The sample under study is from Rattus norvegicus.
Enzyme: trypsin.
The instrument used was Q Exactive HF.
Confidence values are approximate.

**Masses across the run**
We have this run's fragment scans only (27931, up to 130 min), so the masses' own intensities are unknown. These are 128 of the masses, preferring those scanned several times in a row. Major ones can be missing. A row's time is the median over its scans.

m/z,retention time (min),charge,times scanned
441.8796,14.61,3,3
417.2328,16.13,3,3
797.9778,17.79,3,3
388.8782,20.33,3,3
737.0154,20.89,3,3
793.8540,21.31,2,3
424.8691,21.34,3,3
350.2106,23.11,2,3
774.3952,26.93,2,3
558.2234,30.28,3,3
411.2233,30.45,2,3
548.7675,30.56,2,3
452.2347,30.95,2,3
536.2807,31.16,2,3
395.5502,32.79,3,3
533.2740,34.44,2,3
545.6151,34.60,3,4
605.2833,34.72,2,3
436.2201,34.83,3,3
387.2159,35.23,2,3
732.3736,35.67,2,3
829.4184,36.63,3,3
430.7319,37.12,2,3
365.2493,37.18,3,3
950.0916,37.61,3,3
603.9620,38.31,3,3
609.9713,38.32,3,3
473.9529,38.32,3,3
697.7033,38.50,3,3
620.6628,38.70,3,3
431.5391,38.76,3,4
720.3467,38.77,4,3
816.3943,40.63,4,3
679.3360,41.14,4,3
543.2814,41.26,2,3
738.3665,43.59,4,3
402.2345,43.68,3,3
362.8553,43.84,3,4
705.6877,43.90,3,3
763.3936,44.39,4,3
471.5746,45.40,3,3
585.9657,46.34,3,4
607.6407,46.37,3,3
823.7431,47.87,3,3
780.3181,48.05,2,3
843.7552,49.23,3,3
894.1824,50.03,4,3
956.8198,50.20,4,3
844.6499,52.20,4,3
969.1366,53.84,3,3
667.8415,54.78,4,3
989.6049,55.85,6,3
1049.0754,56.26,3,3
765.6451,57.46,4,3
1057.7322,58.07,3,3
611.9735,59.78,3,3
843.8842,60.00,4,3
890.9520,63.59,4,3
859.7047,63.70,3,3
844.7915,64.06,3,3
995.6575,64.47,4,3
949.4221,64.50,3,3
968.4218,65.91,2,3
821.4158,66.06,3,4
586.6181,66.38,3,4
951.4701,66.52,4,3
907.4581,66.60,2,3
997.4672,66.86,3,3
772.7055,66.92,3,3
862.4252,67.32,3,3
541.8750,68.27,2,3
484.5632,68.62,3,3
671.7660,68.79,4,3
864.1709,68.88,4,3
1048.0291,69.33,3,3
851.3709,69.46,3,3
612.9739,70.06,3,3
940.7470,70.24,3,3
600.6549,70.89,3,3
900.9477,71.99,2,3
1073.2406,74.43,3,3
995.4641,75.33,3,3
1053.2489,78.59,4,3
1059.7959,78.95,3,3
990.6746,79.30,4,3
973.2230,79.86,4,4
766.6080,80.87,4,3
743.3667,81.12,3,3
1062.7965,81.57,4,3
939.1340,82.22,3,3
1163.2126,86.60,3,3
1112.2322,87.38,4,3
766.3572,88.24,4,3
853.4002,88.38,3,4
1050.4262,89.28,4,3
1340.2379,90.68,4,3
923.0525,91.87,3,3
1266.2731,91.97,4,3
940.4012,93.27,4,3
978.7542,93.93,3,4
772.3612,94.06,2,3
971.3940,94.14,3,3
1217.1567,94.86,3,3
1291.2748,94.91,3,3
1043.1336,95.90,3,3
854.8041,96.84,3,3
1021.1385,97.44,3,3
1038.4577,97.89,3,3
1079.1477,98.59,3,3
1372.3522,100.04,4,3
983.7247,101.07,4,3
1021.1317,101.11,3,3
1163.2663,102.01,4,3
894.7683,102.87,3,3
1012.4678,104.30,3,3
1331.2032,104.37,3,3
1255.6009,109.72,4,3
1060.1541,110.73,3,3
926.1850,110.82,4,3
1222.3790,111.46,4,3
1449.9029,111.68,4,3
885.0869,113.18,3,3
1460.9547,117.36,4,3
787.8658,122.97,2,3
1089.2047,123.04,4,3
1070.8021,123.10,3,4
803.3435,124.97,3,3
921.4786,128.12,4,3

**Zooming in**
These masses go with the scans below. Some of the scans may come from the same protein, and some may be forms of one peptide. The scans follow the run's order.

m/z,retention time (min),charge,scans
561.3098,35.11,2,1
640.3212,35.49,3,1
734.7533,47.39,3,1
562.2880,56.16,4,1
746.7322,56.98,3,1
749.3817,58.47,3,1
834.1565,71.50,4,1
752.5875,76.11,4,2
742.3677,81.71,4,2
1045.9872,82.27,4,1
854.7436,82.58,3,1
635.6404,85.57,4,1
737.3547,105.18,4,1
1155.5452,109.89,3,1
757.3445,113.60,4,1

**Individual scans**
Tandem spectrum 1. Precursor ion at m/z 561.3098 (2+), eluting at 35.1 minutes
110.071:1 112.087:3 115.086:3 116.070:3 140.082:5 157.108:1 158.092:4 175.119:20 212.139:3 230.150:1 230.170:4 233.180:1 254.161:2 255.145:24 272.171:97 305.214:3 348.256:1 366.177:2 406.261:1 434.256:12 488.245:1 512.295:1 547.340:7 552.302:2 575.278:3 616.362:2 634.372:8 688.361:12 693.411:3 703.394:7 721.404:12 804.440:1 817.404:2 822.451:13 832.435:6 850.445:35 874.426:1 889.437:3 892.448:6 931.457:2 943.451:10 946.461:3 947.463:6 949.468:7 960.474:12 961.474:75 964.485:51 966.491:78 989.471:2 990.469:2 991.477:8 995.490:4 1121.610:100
Peptide call: [TMTpro]-ELSSEPR (0.99)
Ion assignments: imm R-NH3 (112.087), y1-H2O (157.108), y1-NH3 (158.092), y1 (175.119), y2-H2O (254.161), y2-NH3 (255.145), y2 (272.171), whole tag (305.214), a1 (406.261), b1 (434.256), y4 (488.245), b2 (547.340), p-H2O 2+ (552.302), y5 (575.278), b3-H2O (616.362), b3 (634.372), y6 (688.361), a4 (693.411), b4-H2O (703.394), b4 (721.404), a5 (822.451), b5-H2O (832.435), b5 (850.445), p (1121.610)

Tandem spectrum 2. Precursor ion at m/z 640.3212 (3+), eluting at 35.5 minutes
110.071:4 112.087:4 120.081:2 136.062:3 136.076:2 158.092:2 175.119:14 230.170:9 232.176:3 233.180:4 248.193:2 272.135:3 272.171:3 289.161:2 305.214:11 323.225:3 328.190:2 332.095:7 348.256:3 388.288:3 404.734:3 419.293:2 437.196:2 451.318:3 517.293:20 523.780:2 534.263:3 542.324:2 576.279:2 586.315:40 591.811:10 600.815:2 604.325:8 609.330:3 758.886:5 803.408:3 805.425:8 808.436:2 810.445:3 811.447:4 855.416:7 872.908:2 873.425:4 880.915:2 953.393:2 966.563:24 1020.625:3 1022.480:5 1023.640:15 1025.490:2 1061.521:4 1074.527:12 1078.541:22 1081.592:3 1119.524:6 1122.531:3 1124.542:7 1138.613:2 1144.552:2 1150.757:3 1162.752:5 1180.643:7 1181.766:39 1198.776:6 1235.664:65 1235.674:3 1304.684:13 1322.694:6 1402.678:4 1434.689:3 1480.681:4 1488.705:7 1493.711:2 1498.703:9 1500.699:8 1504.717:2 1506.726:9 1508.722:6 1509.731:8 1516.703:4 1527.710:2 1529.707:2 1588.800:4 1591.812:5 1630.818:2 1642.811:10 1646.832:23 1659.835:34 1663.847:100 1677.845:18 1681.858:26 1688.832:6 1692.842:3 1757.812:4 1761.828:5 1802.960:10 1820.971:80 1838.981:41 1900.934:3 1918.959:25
Peptide call: [TMTpro]-PDS[Phospho]PGDK[TMTpro]GSTNR (0.99)
Ion assignments: imm R-NH3 (112.087), y1-NH3 (158.092), y1 (175.119), y2-NH3 (272.135), y2 (289.161), whole tag (305.214), b2 (517.293), y5 (534.263), b3-H3PO4 (586.315), y9-H2O 2+ (609.330), b6-H3PO4 (855.416), b6 (953.393), y6 (966.563), y7 (1081.592), y8 (1138.613), y9 (1235.664), y10-H3PO4 (1304.684), p (1918.959)

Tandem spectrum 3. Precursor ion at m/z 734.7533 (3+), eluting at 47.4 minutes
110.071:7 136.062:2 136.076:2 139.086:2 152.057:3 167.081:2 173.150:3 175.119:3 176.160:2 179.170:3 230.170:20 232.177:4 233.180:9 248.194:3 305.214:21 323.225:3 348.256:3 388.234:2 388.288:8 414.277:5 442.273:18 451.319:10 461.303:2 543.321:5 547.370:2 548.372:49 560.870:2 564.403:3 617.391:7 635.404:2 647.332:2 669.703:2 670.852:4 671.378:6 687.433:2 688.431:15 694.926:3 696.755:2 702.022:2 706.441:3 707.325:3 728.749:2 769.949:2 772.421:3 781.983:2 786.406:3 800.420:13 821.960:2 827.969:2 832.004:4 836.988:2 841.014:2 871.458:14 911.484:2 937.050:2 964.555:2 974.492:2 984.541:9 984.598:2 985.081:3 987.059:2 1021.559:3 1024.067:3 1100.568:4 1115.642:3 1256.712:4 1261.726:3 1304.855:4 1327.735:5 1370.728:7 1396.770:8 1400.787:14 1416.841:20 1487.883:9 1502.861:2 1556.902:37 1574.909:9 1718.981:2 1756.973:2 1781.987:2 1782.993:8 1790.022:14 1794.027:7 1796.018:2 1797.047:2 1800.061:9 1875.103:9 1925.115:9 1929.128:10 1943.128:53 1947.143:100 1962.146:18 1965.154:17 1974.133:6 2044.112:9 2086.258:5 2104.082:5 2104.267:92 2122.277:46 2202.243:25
Peptide call: [TMTpro]-HTQEALK[TMTpro]AS[Phospho]PK[TMTpro] (0.99)
Ion assignments: imm H (110.071), whole tag (305.214), a1 (414.277), b1 (442.273), y1 (451.319), b2 (543.321), y2 (548.372), y5-H3PO4 2+ (560.870), y3-H3PO4 (617.391), b3 (671.378), y4-H3PO4 (688.431), p-H2O 3+ (728.749), a4 (772.421), y4 (786.406), b4 (800.420), y9-NH3 2+ (821.960), y10-H3PO4 2+ (832.004), b5 (871.458), b6 (984.541), y7-H3PO4 (1304.855), b7 (1416.841), b8 (1487.883), b9-H3PO4 (1556.902), p (2202.243)

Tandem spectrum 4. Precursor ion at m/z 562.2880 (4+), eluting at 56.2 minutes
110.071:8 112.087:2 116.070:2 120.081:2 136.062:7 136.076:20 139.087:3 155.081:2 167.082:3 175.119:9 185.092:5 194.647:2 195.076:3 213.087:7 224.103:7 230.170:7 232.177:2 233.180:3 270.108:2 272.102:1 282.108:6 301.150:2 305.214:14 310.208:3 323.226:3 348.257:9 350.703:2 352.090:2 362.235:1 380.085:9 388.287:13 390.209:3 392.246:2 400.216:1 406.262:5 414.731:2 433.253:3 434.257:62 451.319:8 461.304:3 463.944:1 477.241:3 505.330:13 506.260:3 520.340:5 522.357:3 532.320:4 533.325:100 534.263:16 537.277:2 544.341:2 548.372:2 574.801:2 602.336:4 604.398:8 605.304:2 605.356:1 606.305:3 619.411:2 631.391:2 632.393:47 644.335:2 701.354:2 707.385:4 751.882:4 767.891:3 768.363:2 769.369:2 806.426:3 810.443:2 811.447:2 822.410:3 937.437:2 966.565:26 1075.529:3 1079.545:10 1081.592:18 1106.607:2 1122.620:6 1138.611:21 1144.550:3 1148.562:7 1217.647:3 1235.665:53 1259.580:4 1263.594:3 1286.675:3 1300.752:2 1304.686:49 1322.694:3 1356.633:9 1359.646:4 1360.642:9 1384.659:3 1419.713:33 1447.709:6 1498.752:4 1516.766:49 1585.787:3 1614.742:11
Relative to scan 2, this peptide measures about 327.18 Da heavier. Shared peaks include scan 2's y1, y5, y6, y7, y8 and y9.
Peptide call: [TMTpro]-EVVPDS[Phospho]PGDK[TMTpro]GSTNR (0.99)
Ion assignments: imm R-NH3 (112.087), internal-PG (155.081), y1 (175.119), internal-PD-CO (185.092), internal-PD (213.087), internal-PGD (270.108), whole tag (305.214), internal-PDS[Phospho] (380.085), y3 (390.209), a1 (406.262), b1 (434.257), y4 (477.241), a2 (505.330), b2 (533.325), y5 (534.263), a3 (604.398), internal-GDK[TMTpro] (605.356), b3 (632.393), y6 (966.565), y7 (1081.592), y8 (1138.611), y9-H2O (1217.647), y9 (1235.665), y10-H3PO4 (1304.686), y10-H2O (1384.659), y11-H3PO4 (1419.713), y12-H3PO4 (1516.766), y12 (1614.742)

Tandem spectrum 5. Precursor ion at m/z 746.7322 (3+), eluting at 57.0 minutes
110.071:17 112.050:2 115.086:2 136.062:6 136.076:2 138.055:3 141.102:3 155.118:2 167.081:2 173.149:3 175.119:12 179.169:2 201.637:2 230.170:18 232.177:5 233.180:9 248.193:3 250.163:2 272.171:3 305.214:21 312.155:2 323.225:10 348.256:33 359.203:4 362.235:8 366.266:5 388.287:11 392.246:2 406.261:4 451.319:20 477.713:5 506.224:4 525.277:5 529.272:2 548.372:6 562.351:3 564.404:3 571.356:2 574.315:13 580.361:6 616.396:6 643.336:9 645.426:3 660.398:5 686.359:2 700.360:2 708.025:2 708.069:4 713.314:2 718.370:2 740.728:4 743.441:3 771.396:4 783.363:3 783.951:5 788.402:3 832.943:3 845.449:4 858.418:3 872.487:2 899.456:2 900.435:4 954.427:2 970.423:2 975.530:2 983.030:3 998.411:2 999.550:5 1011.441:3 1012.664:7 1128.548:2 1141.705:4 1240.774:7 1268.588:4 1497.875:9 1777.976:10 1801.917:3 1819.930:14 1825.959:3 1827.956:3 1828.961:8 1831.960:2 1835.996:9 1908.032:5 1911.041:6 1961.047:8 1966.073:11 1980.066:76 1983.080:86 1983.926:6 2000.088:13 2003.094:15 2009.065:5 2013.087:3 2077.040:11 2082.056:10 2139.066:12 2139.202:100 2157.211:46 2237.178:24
Peptide call: [TMTpro]-GPDS[Phospho]GAEVEK[TMTpro]EK[TMTpro] (0.90)
Ion assignments: whole tag (305.214), b1 (362.235), y1 (451.319), y2-H2O (562.351), y4 2+ (571.356), b3 (574.315), y2 (580.361), b4-H3PO4 (643.336), b5-H3PO4 (700.360), p-H2O 3+ (740.728), b6-H3PO4 (771.396), y9-H3PO4 2+ (783.951), y9 2+ (832.943), b11-H3PO4 2+ (845.449), b7-H3PO4 (900.435), a7 (970.423), b7 (998.411), y3 (1012.664), b9-H3PO4 (1128.548), y4 (1141.705), y5 (1240.774), y8 (1497.875)

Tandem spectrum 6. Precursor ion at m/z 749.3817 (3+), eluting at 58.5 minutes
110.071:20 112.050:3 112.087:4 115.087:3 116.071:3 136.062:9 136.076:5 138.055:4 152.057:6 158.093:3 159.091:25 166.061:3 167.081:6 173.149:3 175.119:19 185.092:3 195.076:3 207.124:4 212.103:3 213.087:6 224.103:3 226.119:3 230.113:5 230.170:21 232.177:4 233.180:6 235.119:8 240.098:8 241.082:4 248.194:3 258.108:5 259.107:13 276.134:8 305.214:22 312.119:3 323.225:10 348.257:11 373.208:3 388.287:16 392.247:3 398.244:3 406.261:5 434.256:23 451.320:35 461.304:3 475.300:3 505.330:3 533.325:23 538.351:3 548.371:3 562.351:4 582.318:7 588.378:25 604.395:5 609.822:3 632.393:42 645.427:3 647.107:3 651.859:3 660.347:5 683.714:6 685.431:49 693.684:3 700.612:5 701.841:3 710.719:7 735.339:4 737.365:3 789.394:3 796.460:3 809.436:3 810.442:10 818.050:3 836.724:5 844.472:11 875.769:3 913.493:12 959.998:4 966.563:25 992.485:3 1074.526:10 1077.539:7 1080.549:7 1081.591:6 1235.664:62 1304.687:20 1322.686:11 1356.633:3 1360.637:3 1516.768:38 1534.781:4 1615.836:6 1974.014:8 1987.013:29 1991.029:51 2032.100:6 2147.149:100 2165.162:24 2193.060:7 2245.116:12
The same neutral mass as scan 4, in a different charge state, but 2 min later. Shared peaks include scan 4's b1, b2, b3, y1, y6, y7 and y9.
Peptide call: [TMTpro]-EVVPDS[Phospho]PGDK[TMTpro]GSTNR (0.99)
Ion assignments: imm R-NH3 (112.087), y1-NH3 (158.093), y1 (175.119), whole tag (305.214), a1 (406.261), b1 (434.256), a2 (505.330), b2 (533.325), a3 (604.395), y9-NH3 2+ (609.822), b3 (632.393), y10 2+ (701.841), b5 (844.472), b6-H3PO4 (913.493), y6 (966.563), y7 (1081.591), y9 (1235.664), y10-H3PO4 (1304.687), y12-H3PO4 (1516.768), y13-H3PO4 (1615.836)

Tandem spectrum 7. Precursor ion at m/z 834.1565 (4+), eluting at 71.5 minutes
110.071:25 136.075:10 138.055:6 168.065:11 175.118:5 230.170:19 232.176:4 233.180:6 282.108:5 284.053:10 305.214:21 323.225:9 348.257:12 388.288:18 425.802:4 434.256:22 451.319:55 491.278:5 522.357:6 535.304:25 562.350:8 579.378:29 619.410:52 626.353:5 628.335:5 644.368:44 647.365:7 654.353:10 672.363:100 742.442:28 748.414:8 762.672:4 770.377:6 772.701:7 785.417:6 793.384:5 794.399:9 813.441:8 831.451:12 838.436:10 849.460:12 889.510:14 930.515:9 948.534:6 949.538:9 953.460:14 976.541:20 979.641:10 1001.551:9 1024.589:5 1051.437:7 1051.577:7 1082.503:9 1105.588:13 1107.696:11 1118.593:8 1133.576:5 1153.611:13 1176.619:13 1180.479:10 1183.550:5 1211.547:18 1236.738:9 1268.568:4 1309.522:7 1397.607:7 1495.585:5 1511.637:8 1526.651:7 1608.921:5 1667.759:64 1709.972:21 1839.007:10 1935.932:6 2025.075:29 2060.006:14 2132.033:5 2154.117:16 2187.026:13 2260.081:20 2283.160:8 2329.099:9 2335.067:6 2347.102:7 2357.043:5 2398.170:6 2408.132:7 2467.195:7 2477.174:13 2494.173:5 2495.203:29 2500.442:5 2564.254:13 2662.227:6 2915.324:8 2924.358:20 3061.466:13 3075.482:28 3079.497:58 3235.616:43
Peptide call: [TMTpro]-ETHPS[Phospho]DEEGEETK[TMTpro]AESFYQK[TMTpro] (0.99)
Ion assignments: imm H (110.071), imm Y (136.075), whole tag (305.214), b1 (434.256), y1 (451.319), b2 (535.304), y2-NH3 (562.350), y2 (579.378), a3 (644.368), b3-H2O (654.353), b3 (672.363), y3 (742.442), b5-H3PO4 (838.436), y4 (889.510), b6-H3PO4 (953.460), y5 (976.541), b6 (1051.437), b7-H3PO4 (1082.503), y6 (1105.588), y14-NH3 2+ (1133.576), y7 (1176.619), b7 (1180.479), b8-H3PO4 (1211.547), b9-H3PO4 (1268.568), b8 (1309.522), b10-H3PO4 (1397.607), b10 (1495.585), b11-H3PO4 (1526.651), y8 (1608.921), y9 (1709.972), y10 (1839.007), y12 (2025.075), b13-H3PO4 (2060.006), y13 (2154.117), b15-H3PO4 (2260.081), y14 (2283.160), b16-H3PO4 (2347.102), y15 (2398.170), y16-H3PO4 (2467.195), b17-H3PO4 (2494.173), y17-H3PO4 (2564.254), y17 (2662.227)

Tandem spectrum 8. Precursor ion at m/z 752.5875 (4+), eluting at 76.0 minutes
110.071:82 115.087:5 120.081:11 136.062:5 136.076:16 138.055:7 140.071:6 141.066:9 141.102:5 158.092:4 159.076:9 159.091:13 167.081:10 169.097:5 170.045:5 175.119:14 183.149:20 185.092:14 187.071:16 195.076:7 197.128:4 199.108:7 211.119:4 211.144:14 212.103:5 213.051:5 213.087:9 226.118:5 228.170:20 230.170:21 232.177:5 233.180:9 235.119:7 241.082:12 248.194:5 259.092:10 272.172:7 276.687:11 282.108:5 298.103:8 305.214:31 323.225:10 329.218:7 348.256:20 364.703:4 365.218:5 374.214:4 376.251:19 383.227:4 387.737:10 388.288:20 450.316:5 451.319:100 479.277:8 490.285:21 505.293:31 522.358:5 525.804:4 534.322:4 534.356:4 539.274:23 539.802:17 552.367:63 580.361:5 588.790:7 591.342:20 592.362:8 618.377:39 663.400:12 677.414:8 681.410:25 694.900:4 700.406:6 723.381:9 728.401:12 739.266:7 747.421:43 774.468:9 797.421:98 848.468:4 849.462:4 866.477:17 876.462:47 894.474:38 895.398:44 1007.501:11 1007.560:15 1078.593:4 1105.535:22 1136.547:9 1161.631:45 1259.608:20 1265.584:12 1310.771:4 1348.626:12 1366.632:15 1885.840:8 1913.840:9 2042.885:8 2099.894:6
Peptide call: [TMTpro]-AELEEMEETHPS[Phospho]DEEGEETK[TMTpro] (0.95)
Ion assignments: imm H (110.071), y2 2+ (276.687), whole tag (305.214), a1 (348.256), b1 (376.251), y1 (451.319), b2 (505.293), y2-H2O (534.356), y2 (552.367), b3 (618.377), y3-H2O (663.400), y3 (681.410), b4 (747.421), a5 (848.468), y5-H2O (849.462), b5 (876.462), b6 (1007.501), b7 (1136.547), b8 (1265.584), b9-H2O (1348.626), b9 (1366.632), b14-H3PO4 (1913.840), b15-H3PO4 (2042.885), b16-H3PO4 (2099.894)

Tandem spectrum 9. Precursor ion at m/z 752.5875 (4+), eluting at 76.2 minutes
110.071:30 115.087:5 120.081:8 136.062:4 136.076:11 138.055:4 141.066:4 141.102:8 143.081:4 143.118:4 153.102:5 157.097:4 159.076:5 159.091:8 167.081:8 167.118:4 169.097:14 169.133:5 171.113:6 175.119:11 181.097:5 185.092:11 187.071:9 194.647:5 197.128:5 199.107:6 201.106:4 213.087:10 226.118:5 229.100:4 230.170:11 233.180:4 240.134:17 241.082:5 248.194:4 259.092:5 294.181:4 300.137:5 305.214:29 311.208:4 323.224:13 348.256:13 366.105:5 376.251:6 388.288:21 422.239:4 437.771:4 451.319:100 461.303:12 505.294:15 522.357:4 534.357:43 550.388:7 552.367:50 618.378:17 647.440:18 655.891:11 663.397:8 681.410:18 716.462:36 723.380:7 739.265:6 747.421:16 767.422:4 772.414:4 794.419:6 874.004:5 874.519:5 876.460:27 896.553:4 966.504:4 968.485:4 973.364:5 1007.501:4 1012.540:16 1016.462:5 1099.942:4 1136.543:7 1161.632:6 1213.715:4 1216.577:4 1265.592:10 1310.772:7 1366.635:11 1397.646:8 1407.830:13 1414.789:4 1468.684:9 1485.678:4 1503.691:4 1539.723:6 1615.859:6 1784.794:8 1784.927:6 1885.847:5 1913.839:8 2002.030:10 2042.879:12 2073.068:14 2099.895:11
Same precursor as scan 8 and at about the same time. The peaks in common include scan 8's b5, b6, b7, b8, b9, y1, y2 and y3.
Peptide call: [TMTpro]-AELEEMEETHPS[Phospho]DEEGEETK[TMTpro] (0.98)
Ion assignments: imm H (110.071), internal-EG-CO (159.076), internal-EG (187.071), internal-EE-H2O (241.082), internal-EE (259.092), whole tag (305.214), a1 (348.256), b1 (376.251), y1 (451.319), b2 (505.294), y2-H2O (534.357), y2 (552.367), b3 (618.378), y3-H2O (663.397), y3 (681.410), b4 (747.421), b5 (876.460), b6 (1007.501), b7 (1136.543), b8 (1265.592), b9 (1366.635), b10-H2O (1485.678), b10 (1503.691), b13-H3PO4 (1784.794), b14-H3PO4 (1913.839), b15-H3PO4 (2042.879), b16-H3PO4 (2099.895)

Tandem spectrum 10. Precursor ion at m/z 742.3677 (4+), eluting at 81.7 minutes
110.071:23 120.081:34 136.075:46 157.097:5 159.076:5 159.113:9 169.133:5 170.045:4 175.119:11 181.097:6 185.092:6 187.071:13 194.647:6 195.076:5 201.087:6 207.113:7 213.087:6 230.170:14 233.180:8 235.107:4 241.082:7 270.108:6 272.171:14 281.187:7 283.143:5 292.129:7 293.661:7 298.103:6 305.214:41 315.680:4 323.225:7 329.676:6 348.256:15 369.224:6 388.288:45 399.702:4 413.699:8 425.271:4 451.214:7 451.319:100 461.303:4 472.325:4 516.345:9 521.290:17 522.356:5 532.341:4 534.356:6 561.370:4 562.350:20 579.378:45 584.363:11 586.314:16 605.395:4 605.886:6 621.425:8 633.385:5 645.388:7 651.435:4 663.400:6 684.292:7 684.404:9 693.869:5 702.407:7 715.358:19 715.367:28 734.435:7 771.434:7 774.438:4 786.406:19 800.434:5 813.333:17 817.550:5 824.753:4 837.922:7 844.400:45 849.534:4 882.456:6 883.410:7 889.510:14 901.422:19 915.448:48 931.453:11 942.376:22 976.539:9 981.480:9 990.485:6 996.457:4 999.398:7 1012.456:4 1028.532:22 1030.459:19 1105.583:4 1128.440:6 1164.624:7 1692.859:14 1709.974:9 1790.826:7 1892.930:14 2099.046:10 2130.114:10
Against scan 7, this peptide measures about 367.16 Da lighter. Shared peaks include scan 7's y1, y2, y4, y5, y6 and y9. Shifted by that mass: scan 7's b6 to 684.292 (b3 here), b7 to 813.333 (b4 here), b8 to 942.376 (b5 here), b10 to 1128.440 (b7 here).
Peptide call: [TMTpro]-PS[Phospho]DEEGEETK[TMTpro]AESFYQK[TMTpro] (0.99)
Ion assignments: imm F (120.081), imm Y (136.075), internal-EG-CO (159.076), internal-EG (187.071), internal-AE (201.087), internal-SF-CO (207.113), internal-SF (235.107), internal-YQ (292.129), whole tag (305.214), y1 (451.319), internal-TK[TMTpro]-H2O (516.345), internal-TK[TMTpro] (534.356), y2-H2O (561.370), y2-NH3 (562.350), y2 (579.378), b3-H3PO4 (586.314), internal-TK[TMTpro]A (605.395), internal-K[TMTpro]AE (633.385), internal-ETK[TMTpro]-H2O (645.388), internal-ETK[TMTpro] (663.400), b3 (684.292), b4-H3PO4 (715.358), internal-ETK[TMTpro]A (734.435), b4 (813.333), b5-H3PO4 (844.400), b11-H3PO4 2+ (882.456), y4 (889.510), b6-H3PO4 (901.422), b5 (942.376), y5 (976.539), b13-H3PO4 2+ (990.485), b6 (999.398), b7-H3PO4 (1030.459), y6 (1105.583), b7 (1128.440), b10-H3PO4 (1692.859), y9 (1709.974), b10 (1790.826), b12-H3PO4 (1892.930)

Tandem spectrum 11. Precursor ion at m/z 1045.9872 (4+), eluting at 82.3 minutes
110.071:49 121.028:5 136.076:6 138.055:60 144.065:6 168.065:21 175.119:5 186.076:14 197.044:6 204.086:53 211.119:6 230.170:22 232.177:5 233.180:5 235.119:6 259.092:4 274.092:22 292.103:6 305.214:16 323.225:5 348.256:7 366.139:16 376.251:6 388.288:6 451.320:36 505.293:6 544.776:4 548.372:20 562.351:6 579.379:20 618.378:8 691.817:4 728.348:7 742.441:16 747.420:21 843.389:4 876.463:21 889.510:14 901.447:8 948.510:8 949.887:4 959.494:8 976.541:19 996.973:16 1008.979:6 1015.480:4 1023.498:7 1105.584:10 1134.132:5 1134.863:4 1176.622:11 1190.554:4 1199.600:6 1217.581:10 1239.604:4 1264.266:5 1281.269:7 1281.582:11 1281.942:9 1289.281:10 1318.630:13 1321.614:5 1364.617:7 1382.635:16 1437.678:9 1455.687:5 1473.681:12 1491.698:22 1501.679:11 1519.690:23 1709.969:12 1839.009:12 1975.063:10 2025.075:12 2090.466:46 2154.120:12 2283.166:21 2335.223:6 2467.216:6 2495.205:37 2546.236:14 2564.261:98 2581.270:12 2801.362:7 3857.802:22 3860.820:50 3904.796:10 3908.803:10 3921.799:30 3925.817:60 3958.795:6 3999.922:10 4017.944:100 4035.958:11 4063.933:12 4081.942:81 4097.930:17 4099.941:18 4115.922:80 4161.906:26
Compared with scan 7, the neutral mass is about 847.32 Da heavier. Recurring here: scan 7's y5, y6, y7, y9, y10, y12, y13 and y14. Moved by the same mass: scan 7's b1 to 1281.582 (b8 here), b2 to 1382.635 (b9 here), b3 to 1519.690 (b10 here).
Peptide call: [TMTpro]-AELEEM[Oxidation]EETHPS[Phospho]DEEGEETK[TMTpro]AESFYQK[TMTpro] (0.99)
Ion assignments: imm H (110.071), imm Y (136.076), whole tag (305.214), a1 (348.256), b1 (376.251), y1 (451.320), b2 (505.293), y2-NH3 (562.351), y2 (579.379), b3 (618.378), y3 (742.441), b4 (747.420), b12-H3PO4 2+ (843.389), b5 (876.463), y4 (889.510), b13 2+ (949.887), b6-CH4SO (959.494), y5 (976.541), b6 (1023.498), y6 (1105.584), y7 (1176.622), y15 2+ (1199.600), b8-CH4SO (1217.581), b8 (1281.582), b9-CH4SO (1318.630), b9-H2O (1364.617), b9 (1382.635), b10-CH4SO (1455.687), a10 (1491.698), b10-H2O (1501.679), b10 (1519.690), y9 (1709.969), y10 (1839.009), y12 (2025.075), y13 (2154.120), y14 (2283.166), y16-H3PO4 (2467.216), y17-H3PO4 (2564.261)

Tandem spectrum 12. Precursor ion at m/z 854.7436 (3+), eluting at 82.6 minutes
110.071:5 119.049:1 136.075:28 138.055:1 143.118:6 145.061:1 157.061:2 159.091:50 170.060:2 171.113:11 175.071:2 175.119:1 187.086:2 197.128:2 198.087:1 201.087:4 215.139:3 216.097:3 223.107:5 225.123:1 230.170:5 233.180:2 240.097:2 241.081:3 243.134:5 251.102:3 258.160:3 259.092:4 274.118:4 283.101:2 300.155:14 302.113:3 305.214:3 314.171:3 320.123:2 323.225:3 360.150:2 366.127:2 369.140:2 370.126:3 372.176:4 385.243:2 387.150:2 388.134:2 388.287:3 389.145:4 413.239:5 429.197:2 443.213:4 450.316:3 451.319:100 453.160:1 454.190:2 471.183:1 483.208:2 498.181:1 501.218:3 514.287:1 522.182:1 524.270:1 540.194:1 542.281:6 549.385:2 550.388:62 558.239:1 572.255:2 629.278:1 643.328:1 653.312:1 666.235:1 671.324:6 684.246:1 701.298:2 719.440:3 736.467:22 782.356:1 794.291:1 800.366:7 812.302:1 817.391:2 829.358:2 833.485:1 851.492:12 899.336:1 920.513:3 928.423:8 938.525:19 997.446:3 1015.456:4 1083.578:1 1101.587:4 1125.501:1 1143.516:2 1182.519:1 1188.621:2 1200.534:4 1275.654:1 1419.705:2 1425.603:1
Peptide call: VAELEEEQSQGSSSYSDWVK[TMTpro] (0.99)
Ion assignments: imm Y (136.075), a2 (143.118), internal-GS (145.061), internal-SS-H2O (157.061), imm W (159.091), b2 (171.113), internal-SS (175.071), internal-QS-H2O (198.087), internal-AE (201.087), internal-EL-CO (215.139), internal-QS (216.097), internal-SY-CO (223.107), internal-EL-H2O (225.123), internal-EE-H2O (241.081), internal-EL (243.134), internal-SY (251.102), internal-EE (259.092), internal-DW-CO (274.118), b3 (300.155), internal-DW (302.113), whole tag (305.214), internal-AEL (314.171), internal-SQGS (360.150), internal-YSD (366.127), internal-EEQ-H2O (369.140), internal-EEE-H2O (370.126), internal-ELE (372.176), a4 (385.243), internal-EEQ (387.150), internal-EEE (388.134), internal-SDW (389.145), b4 (413.239), internal-AELE (443.213), y1 (451.319), internal-SYSD (453.160), internal-ELEE (501.218), a5 (514.287), b5-H2O (524.270), b5 (542.281), y2 (550.388), a6 (643.328), b6-H2O (653.312), b6 (671.324), y3-NH3 (719.440), y3 (736.467), b7-H2O (782.356), b7 (800.366), y4-H2O (833.485), y4 (851.492), y5-H2O (920.513), b8 (928.423), y5 (938.525), b9-H2O (997.446), b9 (1015.456), y6-H2O (1083.578), y6 (1101.587), b10-H2O (1125.501), b10 (1143.516), b11-H2O (1182.519), y7 (1188.621), b11 (1200.534), y8 (1275.654), y10 (1419.705)

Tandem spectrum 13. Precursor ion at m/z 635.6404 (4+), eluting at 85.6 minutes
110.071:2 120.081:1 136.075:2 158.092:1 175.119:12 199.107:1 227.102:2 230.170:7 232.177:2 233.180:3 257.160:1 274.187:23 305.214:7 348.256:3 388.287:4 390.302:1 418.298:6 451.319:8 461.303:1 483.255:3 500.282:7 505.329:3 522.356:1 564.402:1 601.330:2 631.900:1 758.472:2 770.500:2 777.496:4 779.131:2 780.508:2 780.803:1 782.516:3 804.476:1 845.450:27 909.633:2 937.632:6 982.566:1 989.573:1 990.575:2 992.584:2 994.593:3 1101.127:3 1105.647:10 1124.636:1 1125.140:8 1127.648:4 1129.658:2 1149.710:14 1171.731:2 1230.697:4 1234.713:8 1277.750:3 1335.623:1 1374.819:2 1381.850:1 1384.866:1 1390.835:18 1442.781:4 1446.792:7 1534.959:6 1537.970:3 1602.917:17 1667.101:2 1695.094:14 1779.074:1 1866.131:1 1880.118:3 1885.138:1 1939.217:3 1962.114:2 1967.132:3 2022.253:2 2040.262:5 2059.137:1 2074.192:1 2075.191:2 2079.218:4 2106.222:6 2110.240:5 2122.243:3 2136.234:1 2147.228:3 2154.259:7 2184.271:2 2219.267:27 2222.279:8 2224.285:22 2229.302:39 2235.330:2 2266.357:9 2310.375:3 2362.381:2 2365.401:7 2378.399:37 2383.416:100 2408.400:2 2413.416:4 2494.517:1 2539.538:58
Peptide call: [TMTpro]-LSK[TMTpro]PDLK[TMTpro]PFTPEVR (0.99)
Ion assignments: imm F (120.081), y1-NH3 (158.092), y1 (175.119), y2-NH3 (257.160), y2 (274.187), whole tag (305.214), a1 (390.302), b1 (418.298), y4-NH3 (483.255), y4 (500.282), b2 (505.329), y5 (601.330), b6 2+ (631.900), internal-K[TMTpro]PDL (758.472), y7 (845.450), a3 (909.633), b3 (937.632), b5 (1149.710), y8 (1277.750), y9 (1390.835), y11 (1602.917), a7 (1667.101), b7 (1695.094), b9 (1939.217), b10-H2O (2022.253), b10 (2040.262), y13 (2122.243), b12 (2266.357), p (2539.538)

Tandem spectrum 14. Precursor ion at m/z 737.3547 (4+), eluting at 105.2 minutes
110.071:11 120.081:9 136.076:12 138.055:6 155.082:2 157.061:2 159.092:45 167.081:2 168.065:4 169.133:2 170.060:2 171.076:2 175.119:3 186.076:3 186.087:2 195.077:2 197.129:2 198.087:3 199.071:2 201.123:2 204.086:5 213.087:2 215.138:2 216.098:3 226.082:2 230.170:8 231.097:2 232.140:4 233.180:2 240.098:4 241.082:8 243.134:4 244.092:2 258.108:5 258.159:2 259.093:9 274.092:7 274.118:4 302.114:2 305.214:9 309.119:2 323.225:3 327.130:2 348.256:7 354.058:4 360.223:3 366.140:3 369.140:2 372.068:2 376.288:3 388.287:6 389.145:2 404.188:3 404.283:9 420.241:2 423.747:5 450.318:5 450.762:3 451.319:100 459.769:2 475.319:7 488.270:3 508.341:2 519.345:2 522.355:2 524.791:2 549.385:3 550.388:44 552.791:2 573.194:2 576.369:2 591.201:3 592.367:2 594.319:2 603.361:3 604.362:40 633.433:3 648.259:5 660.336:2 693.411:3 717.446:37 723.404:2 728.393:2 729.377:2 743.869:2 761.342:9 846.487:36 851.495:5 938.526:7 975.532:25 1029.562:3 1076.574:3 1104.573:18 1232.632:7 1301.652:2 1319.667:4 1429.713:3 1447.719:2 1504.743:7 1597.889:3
Peptide call: [TMTpro]-VAELEEEQSQGSS[Phospho]SYSDWVK[TMTpro] (0.30); or [TMTpro]-VAELEEEQSQGSSS[Phospho]YSDWVK[TMTpro] (0.30); or [TMTpro]-VAELEEEQSQGS[Phospho]SSYSDWVK[TMTpro] (0.25); or [TMTpro]-VAELEEEQSQGSSSY[Phospho]SDWVK[TMTpro] (0.10)
Ion assignments, assuming the first: imm Y (136.076), imm W (159.092), internal-QG (186.087), internal-QS-H2O (198.087), internal-EL-CO (215.138), internal-QS (216.098), internal-EE-CO (231.097), internal-EQ-H2O (240.098), internal-EE-H2O (241.082), internal-EL (243.134), internal-EQ (258.108), internal-EE (259.093), internal-DW-CO (274.118), internal-DW (302.114), whole tag (305.214), y3-NH3 2+ (360.223), a1 (376.288), internal-SDW (389.145), b1 (404.283), y1 (451.319), b2 (475.319), y2 (550.388), a3 (576.369), b3 (604.362), b4 (717.446), b5 (846.487), y4 (851.495), y5 (938.526), b6 (975.532), a7 (1076.574), b7 (1104.573), b8 (1232.632), b9-H2O (1301.652), b9 (1319.667), b10-H2O (1429.713), b10 (1447.719), b11 (1504.743)

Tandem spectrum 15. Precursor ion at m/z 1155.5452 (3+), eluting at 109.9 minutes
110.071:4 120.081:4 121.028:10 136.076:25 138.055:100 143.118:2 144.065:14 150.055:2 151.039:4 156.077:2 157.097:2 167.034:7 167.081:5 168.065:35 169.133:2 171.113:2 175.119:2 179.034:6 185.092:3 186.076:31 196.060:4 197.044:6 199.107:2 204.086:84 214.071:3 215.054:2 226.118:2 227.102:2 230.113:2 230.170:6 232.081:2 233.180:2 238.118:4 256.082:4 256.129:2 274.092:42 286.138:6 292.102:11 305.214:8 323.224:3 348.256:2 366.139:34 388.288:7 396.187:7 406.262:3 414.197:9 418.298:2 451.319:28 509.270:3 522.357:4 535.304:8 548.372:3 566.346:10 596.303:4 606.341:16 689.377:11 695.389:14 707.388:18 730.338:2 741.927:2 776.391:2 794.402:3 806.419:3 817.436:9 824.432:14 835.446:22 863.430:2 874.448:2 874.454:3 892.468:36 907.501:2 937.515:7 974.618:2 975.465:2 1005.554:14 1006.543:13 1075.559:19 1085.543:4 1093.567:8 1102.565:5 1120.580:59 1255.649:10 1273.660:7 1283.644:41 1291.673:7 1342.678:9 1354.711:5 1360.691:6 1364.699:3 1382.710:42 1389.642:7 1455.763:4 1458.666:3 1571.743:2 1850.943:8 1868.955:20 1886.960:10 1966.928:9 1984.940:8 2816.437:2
Peptide call: [TMTpro]-TEATQGLDYVPSAGTIS[Phospho]PTSS[Phospho]LEEDK[TMTpro] (0.90); or [TMTpro]-TEATQGLDYVPSAGTIS[Phospho]PTS[Phospho]SLEEDK[TMTpro] (0.05)
Ion assignments, assuming the first: imm Y (136.076), internal-GL-CO (143.118), internal-PS-CO (157.097), internal-PS-H2O (167.081), internal-GL (171.113), internal-PS (185.092), internal-PT (199.107), internal-TQ (230.113), internal-PSA-H2O (238.118), internal-PSA (256.129), internal-GLD (286.138), whole tag (305.214), b1 (406.262), internal-QGLD (414.197), y1 (451.319), b2 (535.304), y2 (566.346), b3 (606.341), b4-H2O (689.377), y3 (695.389), b4 (707.388), y4-H2O (806.419), b5-H2O (817.436), y4 (824.432), b5 (835.446), b6-H2O (874.454), b6 (892.468), y5 (937.515), b7 (1005.554), y6-H3PO4 (1006.543), y7-H3PO4 (1093.567), b8-H2O (1102.565), b8 (1120.580), a9 (1255.649), b9 (1283.644), y9-H3PO4 (1291.673), a10 (1354.711), b10-H2O (1364.699), b10 (1382.710), y9 (1389.642), y10-H3PO4 (1458.666), y11-H3PO4 (1571.743), y16-H3PO4 (1984.940)

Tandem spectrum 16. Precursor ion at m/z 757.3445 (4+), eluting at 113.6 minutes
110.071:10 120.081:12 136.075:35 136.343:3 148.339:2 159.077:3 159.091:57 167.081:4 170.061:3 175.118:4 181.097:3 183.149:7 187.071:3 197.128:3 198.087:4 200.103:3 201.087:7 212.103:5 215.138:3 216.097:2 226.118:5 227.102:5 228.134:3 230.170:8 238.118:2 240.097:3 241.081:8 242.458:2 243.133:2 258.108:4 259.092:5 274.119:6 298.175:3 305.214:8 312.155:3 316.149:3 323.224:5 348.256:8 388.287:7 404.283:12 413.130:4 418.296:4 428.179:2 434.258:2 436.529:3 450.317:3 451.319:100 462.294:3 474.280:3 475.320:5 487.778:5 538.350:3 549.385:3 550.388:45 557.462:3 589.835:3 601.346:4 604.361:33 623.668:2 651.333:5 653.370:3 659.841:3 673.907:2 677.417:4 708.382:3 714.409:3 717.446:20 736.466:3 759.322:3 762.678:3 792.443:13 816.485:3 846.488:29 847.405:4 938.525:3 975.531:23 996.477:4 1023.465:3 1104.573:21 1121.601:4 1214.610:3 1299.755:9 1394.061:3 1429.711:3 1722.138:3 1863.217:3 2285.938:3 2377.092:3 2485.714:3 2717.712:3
Peptide call: [TMTpro]-VAELEEEQS[Phospho]QGS[Phospho]SSYSDWVK[TMTpro] (0.25); or [TMTpro]-VAELEEEQS[Phospho]QGSS[Phospho]SYSDWVK[TMTpro] (0.25); or [TMTpro]-VAELEEEQS[Phospho]QGSSS[Phospho]YSDWVK[TMTpro] (0.20); or [TMTpro]-VAELEEEQS[Phospho]QGSSSY[Phospho]SDWVK[TMTpro] (0.10); or none of these (0.20)
Ion assignments, assuming the first: imm Y (136.075), imm W (159.091), internal-AE (201.087), internal-EL-CO (215.138), internal-EQ-H2O (240.097), internal-EE-H2O (241.081), internal-EL (243.133), internal-EQ (258.108), internal-EE (259.092), whole tag (305.214), b1 (404.283), y1 (451.319), b2 (475.320), y2 (550.388), b3 (604.361), b4 (717.446), y3 (736.466), b5 (846.488), y5 (938.525), b6 (975.531), b7 (1104.573), b8-H2O (1214.610), b10-H3PO4 (1429.711)

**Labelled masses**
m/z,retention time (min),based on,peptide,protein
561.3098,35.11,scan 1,[TMTpro]-ELSSEPR,Map1a
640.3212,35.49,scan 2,[TMTpro]-PDS[Phospho]PGDK[TMTpro]GSTNR,Map1a
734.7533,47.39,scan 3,[TMTpro]-HTQEALK[TMTpro]AS[Phospho]PK[TMTpro],Map1a
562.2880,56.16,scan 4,[TMTpro]-EVVPDS[Phospho]PGDK[TMTpro]GSTNR,Map1a
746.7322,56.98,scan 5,[TMTpro]-GPDS[Phospho]GAEVEK[TMTpro]EK[TMTpro],Map1a
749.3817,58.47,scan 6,[TMTpro]-EVVPDS[Phospho]PGDK[TMTpro]GSTNR,Map1a
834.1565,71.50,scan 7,[TMTpro]-ETHPS[Phospho]DEEGEETK[TMTpro]AESFYQK[TMTpro],Map1a
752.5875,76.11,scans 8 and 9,[TMTpro]-AELEEMEETHPS[Phospho]DEEGEETK[TMTpro],Map1a
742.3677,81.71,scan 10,[TMTpro]-PS[Phospho]DEEGEETK[TMTpro]AESFYQK[TMTpro],Map1a
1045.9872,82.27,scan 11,[TMTpro]-AELEEM[Oxidation]EETHPS[Phospho]DEEGEETK[TMTpro]AESFYQK[TMTpro],Map1a
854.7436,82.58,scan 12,VAELEEEQSQGSSSYSDWVK[TMTpro],Map1a
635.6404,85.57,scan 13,[TMTpro]-LSK[TMTpro]PDLK[TMTpro]PFTPEVR,Map1a
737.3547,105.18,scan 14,[TMTpro]-VAELEEEQSQGSS[Phospho]SYSDWVK[TMTpro] (site uncertain),Map1a
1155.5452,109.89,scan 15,[TMTpro]-TEATQGLDYVPSAGTIS[Phospho]PTSS[Phospho]LEEDK[TMTpro] (site uncertain),Map1a
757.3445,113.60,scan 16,[TMTpro]-VAELEEEQS[Phospho]QGS[Phospho]SSYSDWVK[TMTpro] (site uncertain),Map1a

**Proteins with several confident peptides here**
- Scans 1, 2, 3, 4, 5, 6, 7, 8, 9, 10, 11, 12, 13, 14, 15 and 16: 12 peptides of Microtubule-associated protein 1A (Map1a, P34926). These scans cover residues 106-125, 459-472, 497-503, 593-619, 655-692 and 878-903 of its 2774 residues.